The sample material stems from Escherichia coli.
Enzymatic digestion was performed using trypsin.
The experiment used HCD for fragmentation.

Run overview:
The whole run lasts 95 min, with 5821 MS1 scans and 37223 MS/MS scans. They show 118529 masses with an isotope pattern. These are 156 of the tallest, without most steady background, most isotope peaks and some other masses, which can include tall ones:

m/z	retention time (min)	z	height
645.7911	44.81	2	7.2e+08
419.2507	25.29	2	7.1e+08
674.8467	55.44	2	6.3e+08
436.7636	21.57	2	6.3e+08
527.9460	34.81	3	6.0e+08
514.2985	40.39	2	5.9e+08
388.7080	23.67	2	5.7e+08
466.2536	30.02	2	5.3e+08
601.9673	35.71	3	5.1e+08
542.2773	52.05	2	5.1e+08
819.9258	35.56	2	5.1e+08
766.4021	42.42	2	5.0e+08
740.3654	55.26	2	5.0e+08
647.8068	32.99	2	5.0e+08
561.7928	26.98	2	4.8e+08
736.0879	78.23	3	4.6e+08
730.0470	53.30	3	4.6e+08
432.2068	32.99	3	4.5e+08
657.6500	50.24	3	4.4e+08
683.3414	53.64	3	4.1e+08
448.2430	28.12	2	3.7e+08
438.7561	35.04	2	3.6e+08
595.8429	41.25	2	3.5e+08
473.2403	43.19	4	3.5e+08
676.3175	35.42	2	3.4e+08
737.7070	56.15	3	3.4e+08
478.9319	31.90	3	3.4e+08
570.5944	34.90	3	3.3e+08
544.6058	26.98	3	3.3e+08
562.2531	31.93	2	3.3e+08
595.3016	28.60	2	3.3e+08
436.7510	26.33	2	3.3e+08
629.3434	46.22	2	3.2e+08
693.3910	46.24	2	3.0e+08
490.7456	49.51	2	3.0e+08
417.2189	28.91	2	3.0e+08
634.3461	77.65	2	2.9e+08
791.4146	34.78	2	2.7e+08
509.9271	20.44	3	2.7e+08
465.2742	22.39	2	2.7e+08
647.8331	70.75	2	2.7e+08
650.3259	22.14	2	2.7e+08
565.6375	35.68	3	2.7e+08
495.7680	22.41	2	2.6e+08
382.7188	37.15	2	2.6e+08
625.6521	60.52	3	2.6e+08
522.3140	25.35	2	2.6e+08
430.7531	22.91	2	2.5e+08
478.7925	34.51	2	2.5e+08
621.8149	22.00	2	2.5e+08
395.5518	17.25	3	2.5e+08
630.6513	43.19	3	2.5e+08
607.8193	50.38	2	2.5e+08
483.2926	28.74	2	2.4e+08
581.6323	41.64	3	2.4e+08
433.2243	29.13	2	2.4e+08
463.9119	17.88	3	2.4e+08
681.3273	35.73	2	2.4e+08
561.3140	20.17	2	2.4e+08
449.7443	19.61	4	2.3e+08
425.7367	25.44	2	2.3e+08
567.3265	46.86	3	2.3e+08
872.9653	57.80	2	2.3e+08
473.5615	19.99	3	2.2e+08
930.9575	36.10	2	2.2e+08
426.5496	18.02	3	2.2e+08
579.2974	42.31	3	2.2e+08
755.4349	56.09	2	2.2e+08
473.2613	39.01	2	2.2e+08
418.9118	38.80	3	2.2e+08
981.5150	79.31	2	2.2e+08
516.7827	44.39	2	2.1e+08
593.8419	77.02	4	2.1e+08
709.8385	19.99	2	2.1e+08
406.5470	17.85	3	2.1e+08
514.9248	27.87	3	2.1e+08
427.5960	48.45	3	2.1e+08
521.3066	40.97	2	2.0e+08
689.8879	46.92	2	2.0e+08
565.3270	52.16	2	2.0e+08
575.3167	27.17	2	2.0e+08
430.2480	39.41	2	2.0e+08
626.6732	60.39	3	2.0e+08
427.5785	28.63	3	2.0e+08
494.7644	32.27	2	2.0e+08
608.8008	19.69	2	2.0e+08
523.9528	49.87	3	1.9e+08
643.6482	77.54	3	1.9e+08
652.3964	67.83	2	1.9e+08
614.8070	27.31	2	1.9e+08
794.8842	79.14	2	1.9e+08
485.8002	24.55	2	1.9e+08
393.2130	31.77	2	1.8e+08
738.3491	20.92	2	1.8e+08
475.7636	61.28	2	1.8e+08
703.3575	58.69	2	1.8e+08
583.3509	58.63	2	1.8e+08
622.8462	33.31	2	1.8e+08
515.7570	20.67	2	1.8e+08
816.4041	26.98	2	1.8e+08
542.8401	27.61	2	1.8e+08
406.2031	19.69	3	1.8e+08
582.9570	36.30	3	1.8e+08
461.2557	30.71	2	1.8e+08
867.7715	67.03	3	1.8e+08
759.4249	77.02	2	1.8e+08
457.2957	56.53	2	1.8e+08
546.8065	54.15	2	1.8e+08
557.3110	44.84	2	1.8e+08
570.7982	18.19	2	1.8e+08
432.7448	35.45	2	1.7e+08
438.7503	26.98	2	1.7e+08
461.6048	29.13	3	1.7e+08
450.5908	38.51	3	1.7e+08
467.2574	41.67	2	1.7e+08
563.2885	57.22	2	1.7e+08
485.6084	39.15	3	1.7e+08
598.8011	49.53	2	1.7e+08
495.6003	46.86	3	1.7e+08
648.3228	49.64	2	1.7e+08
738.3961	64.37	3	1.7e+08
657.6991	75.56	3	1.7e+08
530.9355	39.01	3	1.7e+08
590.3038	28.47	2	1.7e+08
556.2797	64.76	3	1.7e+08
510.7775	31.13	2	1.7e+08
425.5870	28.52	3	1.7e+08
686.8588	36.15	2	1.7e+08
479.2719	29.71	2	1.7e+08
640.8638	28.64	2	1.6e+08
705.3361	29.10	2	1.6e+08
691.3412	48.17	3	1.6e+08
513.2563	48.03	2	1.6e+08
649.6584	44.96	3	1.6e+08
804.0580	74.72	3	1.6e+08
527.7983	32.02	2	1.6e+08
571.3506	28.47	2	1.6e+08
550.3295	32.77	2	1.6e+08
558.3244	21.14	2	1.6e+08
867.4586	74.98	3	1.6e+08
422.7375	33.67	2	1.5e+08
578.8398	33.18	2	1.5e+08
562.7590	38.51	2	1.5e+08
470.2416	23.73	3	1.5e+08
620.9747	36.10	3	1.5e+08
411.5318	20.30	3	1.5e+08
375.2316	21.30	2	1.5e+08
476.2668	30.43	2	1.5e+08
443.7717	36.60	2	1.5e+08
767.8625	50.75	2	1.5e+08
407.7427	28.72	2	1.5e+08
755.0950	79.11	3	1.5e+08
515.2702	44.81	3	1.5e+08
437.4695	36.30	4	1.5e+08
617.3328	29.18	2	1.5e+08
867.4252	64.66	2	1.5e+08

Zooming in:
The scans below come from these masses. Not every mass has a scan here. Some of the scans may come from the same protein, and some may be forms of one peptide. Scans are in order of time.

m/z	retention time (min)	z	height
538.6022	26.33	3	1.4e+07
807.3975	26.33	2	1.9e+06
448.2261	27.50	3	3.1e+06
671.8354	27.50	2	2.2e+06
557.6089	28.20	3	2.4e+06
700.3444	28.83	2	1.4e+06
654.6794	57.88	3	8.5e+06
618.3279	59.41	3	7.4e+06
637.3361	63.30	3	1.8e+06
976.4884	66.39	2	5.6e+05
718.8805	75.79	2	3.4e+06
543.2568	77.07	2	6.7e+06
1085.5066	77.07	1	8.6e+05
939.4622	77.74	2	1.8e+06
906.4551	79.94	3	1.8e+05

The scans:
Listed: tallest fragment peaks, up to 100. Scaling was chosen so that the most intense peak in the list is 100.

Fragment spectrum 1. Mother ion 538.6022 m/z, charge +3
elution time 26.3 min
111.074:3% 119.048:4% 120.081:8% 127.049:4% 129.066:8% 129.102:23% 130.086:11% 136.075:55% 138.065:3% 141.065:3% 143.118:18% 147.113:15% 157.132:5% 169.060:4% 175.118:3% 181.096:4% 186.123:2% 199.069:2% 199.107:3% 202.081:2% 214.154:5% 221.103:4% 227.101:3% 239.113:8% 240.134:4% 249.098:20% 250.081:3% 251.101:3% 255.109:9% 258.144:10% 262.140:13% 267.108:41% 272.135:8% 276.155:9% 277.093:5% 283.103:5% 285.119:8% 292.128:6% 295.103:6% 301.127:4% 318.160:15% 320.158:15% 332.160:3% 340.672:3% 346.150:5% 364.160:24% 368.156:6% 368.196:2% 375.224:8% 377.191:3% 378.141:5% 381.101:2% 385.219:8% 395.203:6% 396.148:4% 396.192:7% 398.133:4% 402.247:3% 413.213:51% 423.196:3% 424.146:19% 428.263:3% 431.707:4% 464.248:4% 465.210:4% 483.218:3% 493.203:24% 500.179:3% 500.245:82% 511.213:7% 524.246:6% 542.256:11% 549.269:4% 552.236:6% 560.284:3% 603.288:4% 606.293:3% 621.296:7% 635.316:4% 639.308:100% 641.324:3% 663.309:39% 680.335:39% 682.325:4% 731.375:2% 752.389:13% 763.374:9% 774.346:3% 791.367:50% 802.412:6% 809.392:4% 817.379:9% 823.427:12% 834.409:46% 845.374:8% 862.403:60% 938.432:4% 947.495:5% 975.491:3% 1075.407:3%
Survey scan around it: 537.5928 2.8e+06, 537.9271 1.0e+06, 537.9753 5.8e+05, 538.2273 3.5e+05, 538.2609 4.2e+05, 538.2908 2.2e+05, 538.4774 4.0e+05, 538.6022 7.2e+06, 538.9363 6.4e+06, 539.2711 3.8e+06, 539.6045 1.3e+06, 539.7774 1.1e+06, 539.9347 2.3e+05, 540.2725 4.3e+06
Possible identities:
- DRIDYQALPEHEK: firm, 99%
Protein: Ribonucleoside-diphosphate reductase 1 subunit beta (nrdB, P69925)
Peak annotations:
147.113 → y1
276.155 → y2
413.213 → y3
542.256 → y4
639.308 → y5
320.158 → y5 2+
752.389 → y6
823.427 → y7
272.135 → b2
385.219 → b3
500.245 → b4
663.309 → b5
332.160 → b5 2+
791.367 → b6
862.403 → b7
431.707 → b7 2+
975.491 → b8
129.102 → y1-H2O
130.086 → y1-NH3
258.144 → y2-H2O
395.203 → y3-H2O
524.246 → y4-H2O
621.296 → y5-H2O
549.269 → y9-NH3 2+
606.293 → y10-H2O 2+
255.109 → b2-NH3
368.196 → b3-NH3
483.218 → b4-NH3
774.346 → b6-NH3
845.374 → b7-NH3
423.196 → b7-NH3 2+
635.316 → a5
763.374 → a6
834.409 → a7
947.495 → a8
199.107 → internal-PE-CO
227.101 → internal-PE
239.113 → internal-EH-CO
249.098 → internal-EH-H2O
267.108 → internal-EH
292.128 → internal-YQ
346.150 → internal-PEH-H2O
364.160 → internal-PEH
378.141 → internal-EHE-H2O
396.148 → internal-EHE
493.203 → internal-PEHE
136.075 → imm(Y)

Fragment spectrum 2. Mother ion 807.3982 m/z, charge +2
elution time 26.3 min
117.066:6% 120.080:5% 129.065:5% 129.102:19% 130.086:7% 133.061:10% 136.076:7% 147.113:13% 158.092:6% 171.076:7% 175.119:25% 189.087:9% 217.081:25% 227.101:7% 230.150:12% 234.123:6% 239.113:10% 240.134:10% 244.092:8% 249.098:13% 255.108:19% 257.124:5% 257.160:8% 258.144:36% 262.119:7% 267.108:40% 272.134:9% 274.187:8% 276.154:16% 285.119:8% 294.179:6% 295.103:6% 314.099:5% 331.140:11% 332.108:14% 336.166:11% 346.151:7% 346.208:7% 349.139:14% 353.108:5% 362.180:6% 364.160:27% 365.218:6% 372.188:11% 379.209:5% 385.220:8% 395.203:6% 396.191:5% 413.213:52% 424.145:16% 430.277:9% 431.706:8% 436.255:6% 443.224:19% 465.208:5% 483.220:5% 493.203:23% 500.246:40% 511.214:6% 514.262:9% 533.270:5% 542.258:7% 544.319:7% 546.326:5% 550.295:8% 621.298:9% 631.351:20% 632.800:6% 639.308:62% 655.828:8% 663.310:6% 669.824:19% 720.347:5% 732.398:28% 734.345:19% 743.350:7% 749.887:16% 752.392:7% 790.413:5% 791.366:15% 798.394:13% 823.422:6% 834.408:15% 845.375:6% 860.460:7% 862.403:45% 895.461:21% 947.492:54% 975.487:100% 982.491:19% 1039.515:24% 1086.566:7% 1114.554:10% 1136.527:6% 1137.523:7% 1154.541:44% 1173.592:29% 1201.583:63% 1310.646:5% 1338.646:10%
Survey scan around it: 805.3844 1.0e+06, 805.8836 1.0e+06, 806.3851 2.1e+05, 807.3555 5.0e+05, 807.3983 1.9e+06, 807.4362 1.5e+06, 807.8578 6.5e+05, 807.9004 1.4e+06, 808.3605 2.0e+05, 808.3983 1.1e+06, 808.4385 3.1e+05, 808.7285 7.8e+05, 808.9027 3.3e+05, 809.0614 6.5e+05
Same neutral mass as scan 1, at another charge and at about the same time. The peaks in common include scan 1's b8, y1, y2, y3, y4, y5, y6 and y7.
Possible identities:
- DRIDYQALPEHEK: firm, 99%
Protein: Ribonucleoside-diphosphate reductase 1 subunit beta (nrdB, P69925)
Peak annotations:
147.113 → y1
276.154 → y2
413.213 → y3
542.258 → y4
639.308 → y5
752.392 → y6
823.422 → y7
1114.554 → y9
749.887 → y12 2+
272.134 → b2
385.220 → b3
500.246 → b4
663.310 → b5
791.366 → b6
396.191 → b6 2+
862.403 → b7
431.706 → b7 2+
975.487 → b8
1201.583 → b10
1338.646 → b11
669.824 → b11 2+
734.345 → b12 2+
129.102 → y1-H2O
130.086 → y1-NH3
258.144 → y2-H2O
395.203 → y3-H2O
621.298 → y5-H2O
255.108 → b2-NH3
483.220 → b4-NH3
845.375 → b7-NH3
834.408 → a7
947.492 → a8
1173.592 → a10
1310.646 → a11
798.394 → precursor-H2O 2+
227.101 → internal-PE
239.113 → internal-EH-CO
249.098 → internal-EH-H2O
267.108 → internal-EH
346.151 → internal-PEH-H2O
364.160 → internal-PEH
493.203 → internal-PEHE
136.076 → imm(Y)

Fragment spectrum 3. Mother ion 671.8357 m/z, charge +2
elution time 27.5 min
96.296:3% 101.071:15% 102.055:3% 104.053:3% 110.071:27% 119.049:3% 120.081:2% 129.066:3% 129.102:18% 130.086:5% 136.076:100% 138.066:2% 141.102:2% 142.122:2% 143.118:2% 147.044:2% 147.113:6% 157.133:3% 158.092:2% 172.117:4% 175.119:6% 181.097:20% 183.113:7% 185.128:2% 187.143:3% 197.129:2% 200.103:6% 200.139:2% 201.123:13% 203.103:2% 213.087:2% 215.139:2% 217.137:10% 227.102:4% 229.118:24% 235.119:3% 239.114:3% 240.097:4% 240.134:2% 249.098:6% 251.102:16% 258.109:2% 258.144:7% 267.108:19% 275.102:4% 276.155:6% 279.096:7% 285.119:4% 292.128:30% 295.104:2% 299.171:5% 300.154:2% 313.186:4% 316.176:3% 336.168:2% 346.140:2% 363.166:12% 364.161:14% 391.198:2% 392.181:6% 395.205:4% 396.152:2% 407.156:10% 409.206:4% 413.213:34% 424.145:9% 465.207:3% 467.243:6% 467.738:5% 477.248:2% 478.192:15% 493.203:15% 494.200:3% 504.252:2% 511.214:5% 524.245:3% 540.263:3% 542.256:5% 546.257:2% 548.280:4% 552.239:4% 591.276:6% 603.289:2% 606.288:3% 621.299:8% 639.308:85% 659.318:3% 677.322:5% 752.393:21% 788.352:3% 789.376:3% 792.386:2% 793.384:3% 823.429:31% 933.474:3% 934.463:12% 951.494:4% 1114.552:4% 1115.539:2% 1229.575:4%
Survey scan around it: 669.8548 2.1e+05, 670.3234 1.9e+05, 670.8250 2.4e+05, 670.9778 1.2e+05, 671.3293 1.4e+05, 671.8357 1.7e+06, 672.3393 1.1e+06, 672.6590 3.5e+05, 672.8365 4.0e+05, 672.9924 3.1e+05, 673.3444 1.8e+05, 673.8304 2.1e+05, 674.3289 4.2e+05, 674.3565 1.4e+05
Relative to scan 2, the neutral mass is about 271.12 Da lighter. Shared peaks include scan 2's y1, y2, y3, y4, y5, y6, y7 and y9. Moved by the same mass: scan 2's b4 to 229.118 (b2 here), b5 to 392.181 (b3 here), b7 to 591.276 (b5 here).
Possible identities:
- IDYQALPEHEK: firm, 99%
Protein: Ribonucleoside-diphosphate reductase 1 subunit beta (nrdB, P69925)
Peak annotations:
147.113 → y1
276.155 → y2
413.213 → y3
542.256 → y4
639.308 → y5
752.393 → y6
823.429 → y7
951.494 → y8
1114.552 → y9
1229.575 → y10
229.118 → b2
392.181 → b3
591.276 → b5
129.102 → y1-H2O
130.086 → y1-NH3
258.144 → y2-H2O
395.205 → y3-H2O
524.245 → y4-H2O
621.299 → y5-H2O
933.474 → y8-H2O
934.463 → y8-NH3
467.243 → y8-H2O 2+
467.738 → y8-NH3 2+
606.288 → y10-H2O 2+
201.123 → a2
157.133 → internal-AL-CO
185.128 → internal-AL
200.103 → internal-QA
227.102 → internal-PE
239.114 → internal-EH-CO
249.098 → internal-EH-H2O
251.102 → internal-DY-CO
267.108 → internal-EH
279.096 → internal-DY
292.128 → internal-YQ
313.186 → internal-QAL
363.166 → internal-YQA
364.161 → internal-PEH
396.152 → internal-EHE
407.156 → internal-DYQ
477.248 → internal-LPEH
478.192 → internal-DYQA
493.203 → internal-PEHE
101.071 → imm(Q)
102.055 → imm(E)
110.071 → imm(H)
136.076 → imm(Y)

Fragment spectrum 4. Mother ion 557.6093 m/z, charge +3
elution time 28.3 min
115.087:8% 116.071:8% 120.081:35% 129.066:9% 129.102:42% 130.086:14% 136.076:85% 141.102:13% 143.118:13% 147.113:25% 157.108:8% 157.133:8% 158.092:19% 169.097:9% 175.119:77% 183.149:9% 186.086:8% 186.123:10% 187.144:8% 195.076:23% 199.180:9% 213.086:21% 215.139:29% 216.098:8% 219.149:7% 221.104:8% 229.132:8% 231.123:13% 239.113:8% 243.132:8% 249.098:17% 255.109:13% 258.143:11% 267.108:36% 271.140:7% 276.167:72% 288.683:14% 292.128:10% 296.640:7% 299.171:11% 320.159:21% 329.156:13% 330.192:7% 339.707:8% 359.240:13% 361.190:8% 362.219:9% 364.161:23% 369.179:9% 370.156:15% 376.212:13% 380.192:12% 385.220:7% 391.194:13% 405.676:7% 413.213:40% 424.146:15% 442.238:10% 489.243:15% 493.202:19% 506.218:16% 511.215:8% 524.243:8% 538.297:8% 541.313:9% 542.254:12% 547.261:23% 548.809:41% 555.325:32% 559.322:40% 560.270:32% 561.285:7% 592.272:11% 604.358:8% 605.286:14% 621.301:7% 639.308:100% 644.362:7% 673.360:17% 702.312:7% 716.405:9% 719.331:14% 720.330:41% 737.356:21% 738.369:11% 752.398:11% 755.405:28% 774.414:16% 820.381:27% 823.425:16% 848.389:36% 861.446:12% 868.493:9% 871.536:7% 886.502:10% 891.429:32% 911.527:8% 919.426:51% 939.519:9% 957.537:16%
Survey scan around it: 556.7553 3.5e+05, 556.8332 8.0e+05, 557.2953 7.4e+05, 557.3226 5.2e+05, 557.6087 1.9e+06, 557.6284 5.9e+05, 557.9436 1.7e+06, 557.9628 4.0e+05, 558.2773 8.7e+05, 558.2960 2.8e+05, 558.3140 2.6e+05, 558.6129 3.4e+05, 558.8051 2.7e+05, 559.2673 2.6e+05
Relative to scan 1, the neutral mass is about 57.02 Da heavier. Recurring here: that scan's y1, y3, y4, y5, y5 2+, y6 and y7. Shifted by that mass: scan 1's b2 to 329.156, b3 to 442.238, b5 to 720.330, b6 to 848.389, b7 to 919.426.
Possible identities:
- [Carbamidomethyl]-DRIDYQALPEHEK: tentative, 55%
- D[Carbamidomethyl]RIDYQALPEHEK: speculative, 5%
- DRID[Carbamidomethyl]YQALPEHEK: speculative, 5%
Localization is not certain.
Protein: Ribonucleoside-diphosphate reductase 1 subunit beta (nrdB, P69925), if the peptide is right
Peak annotations, assuming the first:
147.113 → y1
413.213 → y3
542.254 → y4
639.308 → y5
320.159 → y5 2+
752.398 → y6
823.425 → y7
329.156 → b2
442.238 → b3
720.330 → b5
848.389 → b6
919.426 → b7
129.102 → y1-H2O
130.086 → y1-NH3
258.143 → y2-H2O
524.243 → y4-H2O
621.301 → y5-H2O
891.429 → a7
364.161 → internal-PEH
385.220 → internal-RID
493.202 → internal-PEHE
136.076 → imm(Y)

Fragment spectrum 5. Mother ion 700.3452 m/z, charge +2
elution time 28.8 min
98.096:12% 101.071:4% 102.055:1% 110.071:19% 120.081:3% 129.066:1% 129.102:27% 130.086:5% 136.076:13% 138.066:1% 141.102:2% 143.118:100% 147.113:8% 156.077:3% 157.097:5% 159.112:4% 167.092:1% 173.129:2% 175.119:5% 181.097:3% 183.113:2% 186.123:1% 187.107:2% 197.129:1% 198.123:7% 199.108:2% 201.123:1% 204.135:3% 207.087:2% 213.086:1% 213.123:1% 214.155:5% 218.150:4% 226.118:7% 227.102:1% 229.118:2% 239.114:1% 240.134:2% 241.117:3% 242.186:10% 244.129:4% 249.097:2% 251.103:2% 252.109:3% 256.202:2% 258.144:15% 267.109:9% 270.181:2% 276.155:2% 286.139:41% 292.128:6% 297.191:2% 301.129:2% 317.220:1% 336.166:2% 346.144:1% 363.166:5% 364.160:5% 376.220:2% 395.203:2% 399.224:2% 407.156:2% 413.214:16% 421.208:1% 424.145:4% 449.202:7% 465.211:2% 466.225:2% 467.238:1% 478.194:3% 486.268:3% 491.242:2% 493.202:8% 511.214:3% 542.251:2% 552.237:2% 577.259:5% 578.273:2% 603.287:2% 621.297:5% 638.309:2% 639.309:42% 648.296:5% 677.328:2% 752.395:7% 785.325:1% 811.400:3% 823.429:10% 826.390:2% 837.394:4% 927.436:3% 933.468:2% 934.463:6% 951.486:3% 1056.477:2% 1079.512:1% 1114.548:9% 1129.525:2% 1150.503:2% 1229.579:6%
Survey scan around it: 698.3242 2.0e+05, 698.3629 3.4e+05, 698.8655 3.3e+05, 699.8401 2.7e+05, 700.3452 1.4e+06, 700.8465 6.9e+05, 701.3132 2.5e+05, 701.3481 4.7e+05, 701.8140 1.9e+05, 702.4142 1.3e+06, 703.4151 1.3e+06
Relative to scan 3, the neutral mass is about 57.02 Da heavier. Recurring here: scan 3's y3, y4, y5, y6, y7, y8, y9 and y10. Moved by the same mass: that scan's b2 to 286.139, b3 to 449.202, b5 to 648.296.
Possible identities:
- [Carbamidomethyl]-IDYQALPEHEK: good, 90%
Protein: Ribonucleoside-diphosphate reductase 1 subunit beta (nrdB, P69925)
Peak annotations:
147.113 → y1
276.155 → y2
413.214 → y3
542.251 → y4
639.309 → y5
752.395 → y6
823.429 → y7
951.486 → y8
1114.548 → y9
1229.579 → y10
286.139 → b2
449.202 → b3
577.259 → b4
648.296 → b5
129.102 → y1-H2O
130.086 → y1-NH3
395.203 → y3-H2O
621.297 → y5-H2O
933.468 → y8-H2O
934.463 → y8-NH3
467.238 → y8-H2O 2+
143.118 → a1
258.144 → a2
421.208 → a3
199.108 → internal-PE-CO
227.102 → internal-PE
239.114 → internal-EH-CO
249.097 → internal-EH-H2O
267.109 → internal-EH
292.128 → internal-YQ
363.166 → internal-YQA
364.160 → internal-PEH
407.156 → internal-DYQ
478.194 → internal-DYQA
493.202 → internal-PEHE
101.071 → imm(Q)
102.055 → imm(E)
110.071 → imm(H)
136.076 → imm(Y)

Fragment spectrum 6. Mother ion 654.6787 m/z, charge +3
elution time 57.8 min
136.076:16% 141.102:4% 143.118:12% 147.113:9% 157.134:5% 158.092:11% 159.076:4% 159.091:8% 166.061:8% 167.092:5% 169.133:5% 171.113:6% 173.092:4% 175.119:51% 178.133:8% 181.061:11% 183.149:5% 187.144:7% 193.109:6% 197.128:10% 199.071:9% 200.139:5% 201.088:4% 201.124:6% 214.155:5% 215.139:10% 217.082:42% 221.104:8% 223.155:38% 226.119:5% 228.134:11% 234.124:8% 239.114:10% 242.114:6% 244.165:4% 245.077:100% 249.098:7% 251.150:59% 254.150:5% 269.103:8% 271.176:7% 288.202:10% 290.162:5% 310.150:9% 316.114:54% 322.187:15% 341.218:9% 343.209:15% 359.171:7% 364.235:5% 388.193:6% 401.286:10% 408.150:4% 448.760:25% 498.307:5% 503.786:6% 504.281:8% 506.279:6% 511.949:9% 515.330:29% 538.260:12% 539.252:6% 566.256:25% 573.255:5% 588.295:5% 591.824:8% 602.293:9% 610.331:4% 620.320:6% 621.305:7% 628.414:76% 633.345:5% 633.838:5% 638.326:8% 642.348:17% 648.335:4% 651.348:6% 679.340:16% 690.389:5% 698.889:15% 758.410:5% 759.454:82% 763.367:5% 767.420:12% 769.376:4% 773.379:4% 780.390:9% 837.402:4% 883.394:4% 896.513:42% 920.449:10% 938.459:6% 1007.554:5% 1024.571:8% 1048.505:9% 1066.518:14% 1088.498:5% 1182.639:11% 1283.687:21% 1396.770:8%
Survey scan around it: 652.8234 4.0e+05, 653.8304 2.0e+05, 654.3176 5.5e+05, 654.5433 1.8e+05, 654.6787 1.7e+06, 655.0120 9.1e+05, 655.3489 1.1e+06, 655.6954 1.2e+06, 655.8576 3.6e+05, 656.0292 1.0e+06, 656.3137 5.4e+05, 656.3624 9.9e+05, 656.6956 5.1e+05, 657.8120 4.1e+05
Possible identities:
- DEALHLTGTQHMLNLLR: firm, 99%
Protein: Ribonucleoside-diphosphate reductase 1 subunit beta (nrdB, P69925)
Peak annotations:
175.119 → y1
288.202 → y2
401.286 → y3
515.330 → y4
628.414 → y5
759.454 → y6
896.513 → y7
448.760 → y7 2+
1024.571 → y8
1182.639 → y10
591.824 → y10 2+
1283.687 → y11
642.348 → y11 2+
1396.770 → y12
698.889 → y12 2+
767.420 → y13 2+
245.077 → b2
316.114 → b3
566.256 → b5
679.340 → b6
780.390 → b7
837.402 → b8
938.459 → b9
1066.518 → b10
602.293 → b11 2+
158.092 → y1-NH3
271.176 → y2-NH3
498.307 → y4-NH3
504.281 → y8-NH3 2+
633.345 → y11-H2O 2+
633.838 → y11-NH3 2+
758.410 → y13-H2O 2+
920.449 → b9-H2O
1048.505 → b10-H2O
217.082 → a2
538.260 → a5
651.348 → a6
159.076 → internal-TG
173.092 → internal-EA-CO
187.144 → internal-LT-CO
197.128 → internal-LT-H2O
200.139 → internal-LN-CO
201.088 → internal-EA
215.139 → internal-LT
223.155 → internal-LH-CO
228.134 → internal-LN
251.150 → internal-LH
322.187 → internal-ALH
341.218 → internal-LNL
359.171 → internal-MLN
364.235 → internal-LHL

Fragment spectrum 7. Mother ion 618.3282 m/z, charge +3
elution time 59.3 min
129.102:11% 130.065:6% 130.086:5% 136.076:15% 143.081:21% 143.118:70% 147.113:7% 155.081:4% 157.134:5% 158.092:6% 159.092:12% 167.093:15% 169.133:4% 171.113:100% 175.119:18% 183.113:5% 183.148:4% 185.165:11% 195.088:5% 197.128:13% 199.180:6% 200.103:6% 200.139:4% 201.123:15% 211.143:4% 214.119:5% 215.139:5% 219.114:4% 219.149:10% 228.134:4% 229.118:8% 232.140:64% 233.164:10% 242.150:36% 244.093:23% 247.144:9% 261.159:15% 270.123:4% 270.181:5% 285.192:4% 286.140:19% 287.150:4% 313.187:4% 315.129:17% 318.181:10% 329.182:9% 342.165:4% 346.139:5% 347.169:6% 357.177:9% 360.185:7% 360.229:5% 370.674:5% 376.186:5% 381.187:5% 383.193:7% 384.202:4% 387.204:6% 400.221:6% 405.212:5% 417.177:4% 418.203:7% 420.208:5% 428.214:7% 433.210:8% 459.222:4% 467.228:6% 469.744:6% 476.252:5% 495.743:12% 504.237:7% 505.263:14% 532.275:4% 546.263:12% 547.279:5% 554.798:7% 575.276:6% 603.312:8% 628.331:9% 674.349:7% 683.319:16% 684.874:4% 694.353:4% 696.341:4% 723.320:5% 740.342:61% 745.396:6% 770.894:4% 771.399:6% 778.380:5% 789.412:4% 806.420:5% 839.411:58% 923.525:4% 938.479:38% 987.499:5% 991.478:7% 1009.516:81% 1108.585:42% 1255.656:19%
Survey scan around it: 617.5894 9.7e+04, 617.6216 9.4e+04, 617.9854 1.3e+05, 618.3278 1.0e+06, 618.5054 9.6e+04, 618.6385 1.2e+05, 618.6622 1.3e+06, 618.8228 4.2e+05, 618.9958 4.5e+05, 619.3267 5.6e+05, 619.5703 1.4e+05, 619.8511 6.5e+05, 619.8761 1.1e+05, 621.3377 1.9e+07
Possible identities:
- VAAAGDLFVAVVGHQADGR: firm, 99%
Protein: UDP-N-acetylmuramoyl-L-alanyl-D-glutamate--2,6-diaminopimelate ligase (murE, P22188)
Peak annotations:
175.119 → y1
232.140 → y2
347.169 → y3
418.203 → y4
546.263 → y5
683.319 → y6
342.165 → y6 2+
740.342 → y7
370.674 → y7 2+
839.411 → y8
420.208 → y8 2+
938.479 → y9
469.744 → y9 2+
1009.516 → y10
505.263 → y10 2+
1108.585 → y11
554.798 → y11 2+
1255.656 → y12
628.331 → y12 2+
684.874 → y13 2+
770.894 → y15 2+
806.420 → y16 2+
171.113 → b2
242.150 → b3
313.187 → b4
158.092 → y1-NH3
723.320 → y7-NH3
467.228 → b6-H2O
143.118 → a2
285.192 → a4
143.081 → internal-AA
167.093 → internal-GH-CO
195.088 → internal-GH
200.103 → internal-QA
201.123 → internal-DL-CO
214.119 → internal-AAA
219.149 → internal-FV-CO
229.118 → internal-DL
233.164 → internal-LF-CO
244.093 → internal-AGD
247.144 → internal-FV
261.159 → internal-LF
270.181 → internal-VAV
286.140 → internal-GDL
315.129 → internal-QAD
318.181 → internal-FVA
357.177 → internal-AGDL
360.229 → internal-LFV
376.186 → internal-DLF
433.210 → internal-GDLF
771.399 → y15 2+ iso1

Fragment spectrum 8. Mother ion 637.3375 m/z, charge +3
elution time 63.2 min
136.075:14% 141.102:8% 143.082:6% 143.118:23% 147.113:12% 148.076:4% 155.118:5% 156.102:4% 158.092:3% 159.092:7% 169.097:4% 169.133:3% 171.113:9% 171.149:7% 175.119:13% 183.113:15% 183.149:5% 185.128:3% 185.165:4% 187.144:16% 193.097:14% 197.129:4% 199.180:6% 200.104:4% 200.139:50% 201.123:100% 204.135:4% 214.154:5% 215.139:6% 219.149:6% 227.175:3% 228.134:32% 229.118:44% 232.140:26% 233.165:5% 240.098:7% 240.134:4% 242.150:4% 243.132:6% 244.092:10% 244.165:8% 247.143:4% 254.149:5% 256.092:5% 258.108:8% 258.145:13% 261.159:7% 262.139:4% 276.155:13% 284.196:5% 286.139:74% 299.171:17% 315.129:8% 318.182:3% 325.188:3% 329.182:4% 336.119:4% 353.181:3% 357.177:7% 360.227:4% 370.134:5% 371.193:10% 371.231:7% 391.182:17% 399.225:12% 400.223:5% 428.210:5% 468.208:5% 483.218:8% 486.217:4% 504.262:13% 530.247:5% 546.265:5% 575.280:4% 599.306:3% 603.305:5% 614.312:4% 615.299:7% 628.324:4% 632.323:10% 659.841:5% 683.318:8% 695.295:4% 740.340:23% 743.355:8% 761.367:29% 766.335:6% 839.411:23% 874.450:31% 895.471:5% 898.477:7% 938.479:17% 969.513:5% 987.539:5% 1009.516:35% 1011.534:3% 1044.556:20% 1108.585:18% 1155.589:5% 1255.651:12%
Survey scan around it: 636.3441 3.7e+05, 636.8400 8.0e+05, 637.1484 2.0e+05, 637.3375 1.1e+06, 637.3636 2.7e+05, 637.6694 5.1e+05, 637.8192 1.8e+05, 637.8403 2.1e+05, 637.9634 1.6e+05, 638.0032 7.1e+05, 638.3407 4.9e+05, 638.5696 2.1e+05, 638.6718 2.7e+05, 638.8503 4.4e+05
Compared with scan 7, this peptide measures about 57.03 Da heavier. Recurring here: scan 7's y6, y7, y8, y9, y10, y11, y12 and y12 2+. Moved by the same mass: that scan's b2 to 228.134, b3 to 299.171.
Possible identities:
- [Carbamidomethyl]-VAAAGDLFVAVVGHQADGR: fair, 65%
Protein: UDP-N-acetylmuramoyl-L-alanyl-D-glutamate--2,6-diaminopimelate ligase (murE, P22188), if the peptide is right
Peak annotations:
175.119 → y1
232.140 → y2
546.265 → y5
683.318 → y6
740.340 → y7
839.411 → y8
938.479 → y9
1009.516 → y10
1108.585 → y11
1255.651 → y12
628.324 → y12 2+
228.134 → b2
299.171 → b3
158.092 → y1-NH3
200.139 → a2
200.104 → internal-AAG
244.092 → internal-AGD
286.139 → internal-GDL
315.129 → internal-QAD
318.182 → internal-FVA
357.177 → internal-AGDL
360.227 → internal-LFV

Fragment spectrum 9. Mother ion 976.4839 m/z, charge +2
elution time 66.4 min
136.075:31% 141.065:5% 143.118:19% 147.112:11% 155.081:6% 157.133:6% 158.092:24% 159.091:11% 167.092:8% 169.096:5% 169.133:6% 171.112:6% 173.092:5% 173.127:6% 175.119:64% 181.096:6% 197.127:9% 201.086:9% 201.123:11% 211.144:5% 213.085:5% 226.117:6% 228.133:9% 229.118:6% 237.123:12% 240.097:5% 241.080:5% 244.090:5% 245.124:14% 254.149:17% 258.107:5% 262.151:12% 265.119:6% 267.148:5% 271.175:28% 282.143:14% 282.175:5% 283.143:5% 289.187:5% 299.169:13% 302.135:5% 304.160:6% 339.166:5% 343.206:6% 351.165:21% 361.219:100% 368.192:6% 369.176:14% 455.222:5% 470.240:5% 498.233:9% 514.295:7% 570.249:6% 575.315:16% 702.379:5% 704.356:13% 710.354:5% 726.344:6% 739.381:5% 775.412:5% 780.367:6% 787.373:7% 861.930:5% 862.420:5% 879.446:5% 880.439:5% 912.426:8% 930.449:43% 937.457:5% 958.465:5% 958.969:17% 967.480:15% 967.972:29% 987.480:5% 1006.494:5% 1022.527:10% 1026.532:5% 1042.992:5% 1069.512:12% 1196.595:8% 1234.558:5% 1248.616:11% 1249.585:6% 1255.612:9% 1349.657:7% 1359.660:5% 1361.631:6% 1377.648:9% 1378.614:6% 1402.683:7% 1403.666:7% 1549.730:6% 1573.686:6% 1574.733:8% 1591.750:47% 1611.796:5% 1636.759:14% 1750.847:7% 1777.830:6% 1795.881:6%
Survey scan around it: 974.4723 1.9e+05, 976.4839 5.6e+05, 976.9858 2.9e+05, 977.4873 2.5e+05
Possible identities:
- [Carbamidomethyl]-QLSFFWRPEEVDVSR: tentative, 60%
Protein: Ribonucleoside-diphosphate reductase 1 subunit beta (nrdB, P69925), if the peptide is right
Peak annotations:
175.119 → y1
262.151 → y2
361.219 → y3
575.315 → y5
704.356 → y6
930.449 → y8
710.354 → y11 2+
299.169 → b2
1022.527 → b7
1248.616 → b9
1377.648 → b10
1591.750 → b12
245.124 → y2-NH3
343.206 → y3-H2O
1255.612 → y10-NH3
1402.683 → y11-NH3
1549.730 → y12-NH3
1636.759 → y13-NH3
282.143 → b2-NH3
368.192 → b3-H2O
369.176 → b3-NH3
1574.733 → b12-NH3
787.373 → b12-H2O 2+
158.092 → a1
271.175 → a2
1349.657 → a10
967.480 → precursor-H2O 2+
967.972 → precursor-NH3 2+
173.127 → internal-LS-CO
201.123 → internal-LS
229.118 → internal-EV
302.135 → internal-DVS
159.091 → imm(W)

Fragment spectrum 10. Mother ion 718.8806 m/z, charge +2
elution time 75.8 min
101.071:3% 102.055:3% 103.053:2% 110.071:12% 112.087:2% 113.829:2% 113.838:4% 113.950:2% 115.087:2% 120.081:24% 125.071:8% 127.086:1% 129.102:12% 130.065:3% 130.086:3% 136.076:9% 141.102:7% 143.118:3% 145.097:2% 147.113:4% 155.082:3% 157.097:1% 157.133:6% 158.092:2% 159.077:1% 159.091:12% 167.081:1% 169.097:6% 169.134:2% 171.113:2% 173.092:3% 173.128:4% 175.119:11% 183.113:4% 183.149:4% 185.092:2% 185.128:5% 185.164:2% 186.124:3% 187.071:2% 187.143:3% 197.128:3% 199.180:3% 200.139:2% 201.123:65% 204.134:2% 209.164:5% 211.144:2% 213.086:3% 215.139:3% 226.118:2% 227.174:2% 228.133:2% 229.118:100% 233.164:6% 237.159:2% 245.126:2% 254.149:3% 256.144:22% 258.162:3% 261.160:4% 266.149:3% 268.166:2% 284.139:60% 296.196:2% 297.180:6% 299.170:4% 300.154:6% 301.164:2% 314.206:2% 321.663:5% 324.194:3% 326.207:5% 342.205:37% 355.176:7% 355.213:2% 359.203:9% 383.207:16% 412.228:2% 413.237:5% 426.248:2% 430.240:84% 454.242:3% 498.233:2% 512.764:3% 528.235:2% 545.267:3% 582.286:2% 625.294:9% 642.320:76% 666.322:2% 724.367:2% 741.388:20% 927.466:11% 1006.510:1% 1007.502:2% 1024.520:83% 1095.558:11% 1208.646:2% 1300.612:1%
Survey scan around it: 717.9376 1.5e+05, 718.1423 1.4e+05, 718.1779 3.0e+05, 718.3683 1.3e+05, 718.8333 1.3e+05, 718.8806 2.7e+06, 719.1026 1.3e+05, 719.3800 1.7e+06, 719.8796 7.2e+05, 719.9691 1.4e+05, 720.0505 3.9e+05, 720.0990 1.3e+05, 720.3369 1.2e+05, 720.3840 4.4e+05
Possible identities:
- DLLAPWVPDAPSR: firm, 99%
Protein: UDP-N-acetylmuramoyl-L-alanyl-D-glutamate--2,6-diaminopimelate ligase (murE, P22188)
Peak annotations:
175.119 → y1
359.203 → y3
430.240 → y4
545.267 → y5
642.320 → y6
321.663 → y6 2+
741.388 → y7
927.466 → y8
1024.520 → y9
512.764 → y9 2+
1095.558 → y10
1208.646 → y11
229.118 → b2
342.205 → b3
413.237 → b4
158.092 → y1-NH3
245.126 → y2-NH3
412.228 → y4-H2O
625.294 → y6-NH3
724.367 → y7-NH3
1006.510 → y9-H2O
324.194 → b3-H2O
201.123 → a2
314.206 → a3
141.102 → internal-AP-CO
157.097 → internal-PS-CO
157.133 → internal-LA-CO
159.077 → internal-DA-CO
167.081 → internal-PS-H2O
169.097 → internal-AP
169.134 → internal-VP-CO
185.092 → internal-PS
185.128 → internal-LA
187.071 → internal-DA
197.128 → internal-VP
199.180 → internal-LL-CO
213.086 → internal-PD
227.174 → internal-LL
256.144 → internal-PW-CO
284.139 → internal-PW
355.176 → internal-APW
383.207 → internal-PWV
454.242 → internal-APWV
498.233 → internal-WVPD
666.322 → internal-PWVPDA
112.087 → imm(R-NH3)
159.091 → imm(W)

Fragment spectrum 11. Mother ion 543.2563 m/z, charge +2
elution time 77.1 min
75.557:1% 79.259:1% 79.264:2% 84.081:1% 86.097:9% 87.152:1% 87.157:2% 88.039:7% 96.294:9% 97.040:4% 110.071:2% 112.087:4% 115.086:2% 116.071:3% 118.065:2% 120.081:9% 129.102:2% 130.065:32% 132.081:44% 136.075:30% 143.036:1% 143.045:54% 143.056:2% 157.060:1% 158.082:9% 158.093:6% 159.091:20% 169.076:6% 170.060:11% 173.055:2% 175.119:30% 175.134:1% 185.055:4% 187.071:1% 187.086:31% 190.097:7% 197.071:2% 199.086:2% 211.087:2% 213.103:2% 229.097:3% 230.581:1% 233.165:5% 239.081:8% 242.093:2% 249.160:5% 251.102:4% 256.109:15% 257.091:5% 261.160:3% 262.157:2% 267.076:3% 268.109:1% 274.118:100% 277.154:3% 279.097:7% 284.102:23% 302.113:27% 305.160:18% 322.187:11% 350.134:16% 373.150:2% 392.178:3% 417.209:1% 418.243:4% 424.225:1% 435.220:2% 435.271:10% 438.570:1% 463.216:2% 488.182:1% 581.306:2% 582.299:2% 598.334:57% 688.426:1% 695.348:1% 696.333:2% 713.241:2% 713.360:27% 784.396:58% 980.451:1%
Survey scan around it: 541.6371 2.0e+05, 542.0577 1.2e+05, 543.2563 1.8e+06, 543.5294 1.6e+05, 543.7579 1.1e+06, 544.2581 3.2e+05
Possible identities:
- DWADYLFR: firm, 99%
Protein: Ribonucleoside-diphosphate reductase 1 subunit beta (nrdB, P69925)
Peak annotations:
175.119 → y1
322.187 → y2
435.271 → y3
598.334 → y4
713.360 → y5
784.396 → y6
302.113 → b2
373.150 → b3
488.182 → b4
158.093 → y1-NH3
305.160 → y2-NH3
418.243 → y3-NH3
581.306 → y4-NH3
695.348 → y5-H2O
696.333 → y5-NH3
284.102 → b2-H2O
88.039 → a1
274.118 → a2
187.071 → internal-AD
233.165 → internal-LF-CO
249.160 → internal-YL-CO
251.102 → internal-DY-CO
261.160 → internal-LF
277.154 → internal-YL
279.097 → internal-DY
350.134 → internal-ADY
392.178 → internal-DYL
424.225 → internal-YLF
463.216 → internal-ADYL
86.097 → imm(L/I)
112.087 → imm(R-NH3)
120.081 → imm(F)
136.075 → imm(Y)
159.091 → imm(W)

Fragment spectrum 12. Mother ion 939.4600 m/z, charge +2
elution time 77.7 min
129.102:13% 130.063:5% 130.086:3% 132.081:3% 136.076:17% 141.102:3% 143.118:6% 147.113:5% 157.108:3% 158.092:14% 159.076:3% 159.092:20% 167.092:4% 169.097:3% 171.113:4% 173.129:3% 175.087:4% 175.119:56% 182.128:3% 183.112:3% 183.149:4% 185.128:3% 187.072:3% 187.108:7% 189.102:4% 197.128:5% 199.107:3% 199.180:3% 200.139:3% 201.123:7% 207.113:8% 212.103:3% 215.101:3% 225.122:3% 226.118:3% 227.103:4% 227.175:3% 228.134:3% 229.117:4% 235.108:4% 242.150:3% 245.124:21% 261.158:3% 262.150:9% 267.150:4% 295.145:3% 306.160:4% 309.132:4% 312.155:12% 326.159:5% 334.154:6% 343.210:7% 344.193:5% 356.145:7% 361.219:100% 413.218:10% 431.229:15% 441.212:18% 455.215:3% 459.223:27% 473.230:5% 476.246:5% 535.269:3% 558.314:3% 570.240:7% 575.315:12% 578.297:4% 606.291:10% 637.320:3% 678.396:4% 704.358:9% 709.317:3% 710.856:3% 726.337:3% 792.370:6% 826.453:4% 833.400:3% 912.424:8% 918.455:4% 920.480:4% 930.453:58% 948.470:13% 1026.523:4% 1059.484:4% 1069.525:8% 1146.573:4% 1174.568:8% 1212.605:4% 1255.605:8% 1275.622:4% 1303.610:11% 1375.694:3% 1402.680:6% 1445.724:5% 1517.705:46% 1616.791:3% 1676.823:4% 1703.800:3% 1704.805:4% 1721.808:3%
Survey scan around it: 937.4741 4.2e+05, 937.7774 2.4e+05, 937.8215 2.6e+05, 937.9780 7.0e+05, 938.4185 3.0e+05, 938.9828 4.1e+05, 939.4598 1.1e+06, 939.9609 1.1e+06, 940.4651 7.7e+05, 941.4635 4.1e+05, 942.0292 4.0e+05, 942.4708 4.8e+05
Possible identities:
- [Gln->pyro-Glu]-QLSFFWRPEEVDVSR: firm, 99%
Protein: Ribonucleoside-diphosphate reductase 1 subunit beta (nrdB, P69925)
Peak annotations:
175.119 → y1
262.150 → y2
361.219 → y3
476.246 → y4
575.315 → y5
704.358 → y6
833.400 → y7
930.453 → y8
225.122 → b2
312.155 → b3
459.223 → b4
606.291 → b5
792.370 → b6
948.470 → b7
1174.568 → b9
1303.610 → b10
1402.680 → b11
1517.705 → b12
1703.800 → b14
157.108 → y1-H2O
158.092 → y1-NH3
245.124 → y2-NH3
343.210 → y3-H2O
344.193 → y3-NH3
1069.525 → y9-NH3
535.269 → y9-NH3 2+
1255.605 → y10-NH3
207.113 → b2-H2O
441.212 → b4-H2O
197.128 → a2
431.229 → a4
578.297 → a5
920.480 → a7
1146.573 → a9
1275.622 → a10
169.097 → internal-VS-H2O
173.129 → internal-LS-CO
183.112 → internal-LS-H2O
187.108 → internal-VS
199.107 → internal-PE-CO
201.123 → internal-LS
215.101 → internal-VD
227.103 → internal-PE
229.117 → internal-EV
235.108 → internal-SF
267.150 → internal-FF-CO
295.145 → internal-FF
306.160 → internal-FW-CO
334.154 → internal-FW
356.145 → internal-PEE
455.215 → internal-PEEV
570.240 → internal-PEEVD
637.320 → internal-FFWR
159.092 → imm(W)
1704.805 → b14 iso1

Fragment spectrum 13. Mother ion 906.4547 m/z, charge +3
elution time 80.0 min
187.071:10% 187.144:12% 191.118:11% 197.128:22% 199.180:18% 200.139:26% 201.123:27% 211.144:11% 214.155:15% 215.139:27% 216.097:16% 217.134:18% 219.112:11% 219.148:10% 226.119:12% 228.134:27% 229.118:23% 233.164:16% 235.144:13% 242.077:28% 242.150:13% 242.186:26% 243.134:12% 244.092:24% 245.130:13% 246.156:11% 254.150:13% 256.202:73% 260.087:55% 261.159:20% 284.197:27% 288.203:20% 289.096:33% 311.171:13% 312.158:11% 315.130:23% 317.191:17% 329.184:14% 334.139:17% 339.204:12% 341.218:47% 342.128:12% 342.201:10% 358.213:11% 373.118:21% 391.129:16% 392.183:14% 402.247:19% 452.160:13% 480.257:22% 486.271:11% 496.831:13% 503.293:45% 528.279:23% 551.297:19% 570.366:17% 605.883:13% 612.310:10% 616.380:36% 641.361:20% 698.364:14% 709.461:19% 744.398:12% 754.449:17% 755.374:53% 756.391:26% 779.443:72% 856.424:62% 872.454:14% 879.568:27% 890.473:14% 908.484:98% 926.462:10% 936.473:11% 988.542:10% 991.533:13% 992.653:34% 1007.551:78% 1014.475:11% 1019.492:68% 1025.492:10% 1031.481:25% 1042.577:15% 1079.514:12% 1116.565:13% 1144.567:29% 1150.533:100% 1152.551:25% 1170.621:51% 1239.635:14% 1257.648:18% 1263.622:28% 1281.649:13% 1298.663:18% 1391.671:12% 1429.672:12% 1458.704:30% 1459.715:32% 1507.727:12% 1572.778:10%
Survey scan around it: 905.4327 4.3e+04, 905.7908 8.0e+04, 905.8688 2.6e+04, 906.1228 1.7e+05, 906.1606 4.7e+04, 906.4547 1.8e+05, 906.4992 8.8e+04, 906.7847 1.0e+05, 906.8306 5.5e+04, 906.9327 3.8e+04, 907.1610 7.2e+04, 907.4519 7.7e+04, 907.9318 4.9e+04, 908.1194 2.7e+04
Possible identities:
- DGSMIGLNKDILC[Carbamidomethyl]QYVEYITNIR at M+2: firm, 99%
Protein: Ribonucleoside-diphosphate reductase 1 subunit beta (nrdB, P69925)
Peak annotations:
288.203 → y2
402.247 → y3
503.293 → y4
616.380 → y5
779.443 → y6
908.484 → y7
1007.551 → y8
1170.621 → y9
1298.663 → y10
1458.704 → y11
260.087 → b3
391.129 → b4
1031.481 → b10
1144.567 → b11
1257.648 → b12
486.271 → y4-NH3
890.473 → y7-H2O
1281.649 → y10-NH3
242.077 → b3-H2O
373.118 → b4-H2O
1239.635 → b12-H2O
1116.565 → a11
284.197 → internal-IGL
311.171 → internal-ITN-H2O
329.184 → internal-ITN
342.201 → internal-DIL
392.183 → internal-YVE
452.160 → internal-C[Carbamidomethyl]QY
1459.715 → y11 iso1

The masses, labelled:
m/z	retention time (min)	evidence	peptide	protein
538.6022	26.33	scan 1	DRIDYQALPEHEK	nrdB
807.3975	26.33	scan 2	DRIDYQALPEHEK	nrdB
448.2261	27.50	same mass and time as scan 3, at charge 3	IDYQALPEHEK	nrdB
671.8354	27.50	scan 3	IDYQALPEHEK	nrdB
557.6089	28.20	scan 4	[Carbamidomethyl]-DRIDYQALPEHEK (uncertain)	nrdB, if the peptide is right
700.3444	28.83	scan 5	[Carbamidomethyl]-IDYQALPEHEK	nrdB
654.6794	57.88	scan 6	DEALHLTGTQHMLNLLR	nrdB
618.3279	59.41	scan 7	VAAAGDLFVAVVGHQADGR	murE
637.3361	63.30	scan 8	[Carbamidomethyl]-VAAAGDLFVAVVGHQADGR (uncertain)	murE, if the peptide is right
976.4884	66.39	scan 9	[Carbamidomethyl]-QLSFFWRPEEVDVSR (uncertain)	nrdB, if the peptide is right
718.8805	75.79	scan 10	DLLAPWVPDAPSR	murE
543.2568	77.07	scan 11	DWADYLFR	nrdB
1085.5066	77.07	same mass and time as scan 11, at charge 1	DWADYLFR	nrdB
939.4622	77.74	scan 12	[Gln->pyro-Glu]-QLSFFWRPEEVDVSR	nrdB
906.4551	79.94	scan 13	DGSMIGLNKDILC[Carbamidomethyl]QYVEYITNIR at M+2	nrdB

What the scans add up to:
- Scans 1, 2, 3, 5, 6, 11, 12 and 13: 6 peptides of Ribonucleoside-diphosphate reductase 1 subunit beta (nrdB, P69925). These scans cover residues 44-71, 238-254 and 286-316 of its 376 residues. Scans 4 and 9 may belong here too.
- Scans 7 and 10: 2 peptides of UDP-N-acetylmuramoyl-L-alanyl-D-glutamate--2,6-diaminopimelate ligase (murE, P22188). These scans cover residues 8-20 and 31-49 of its 495 residues. Scan 8 may belong here too.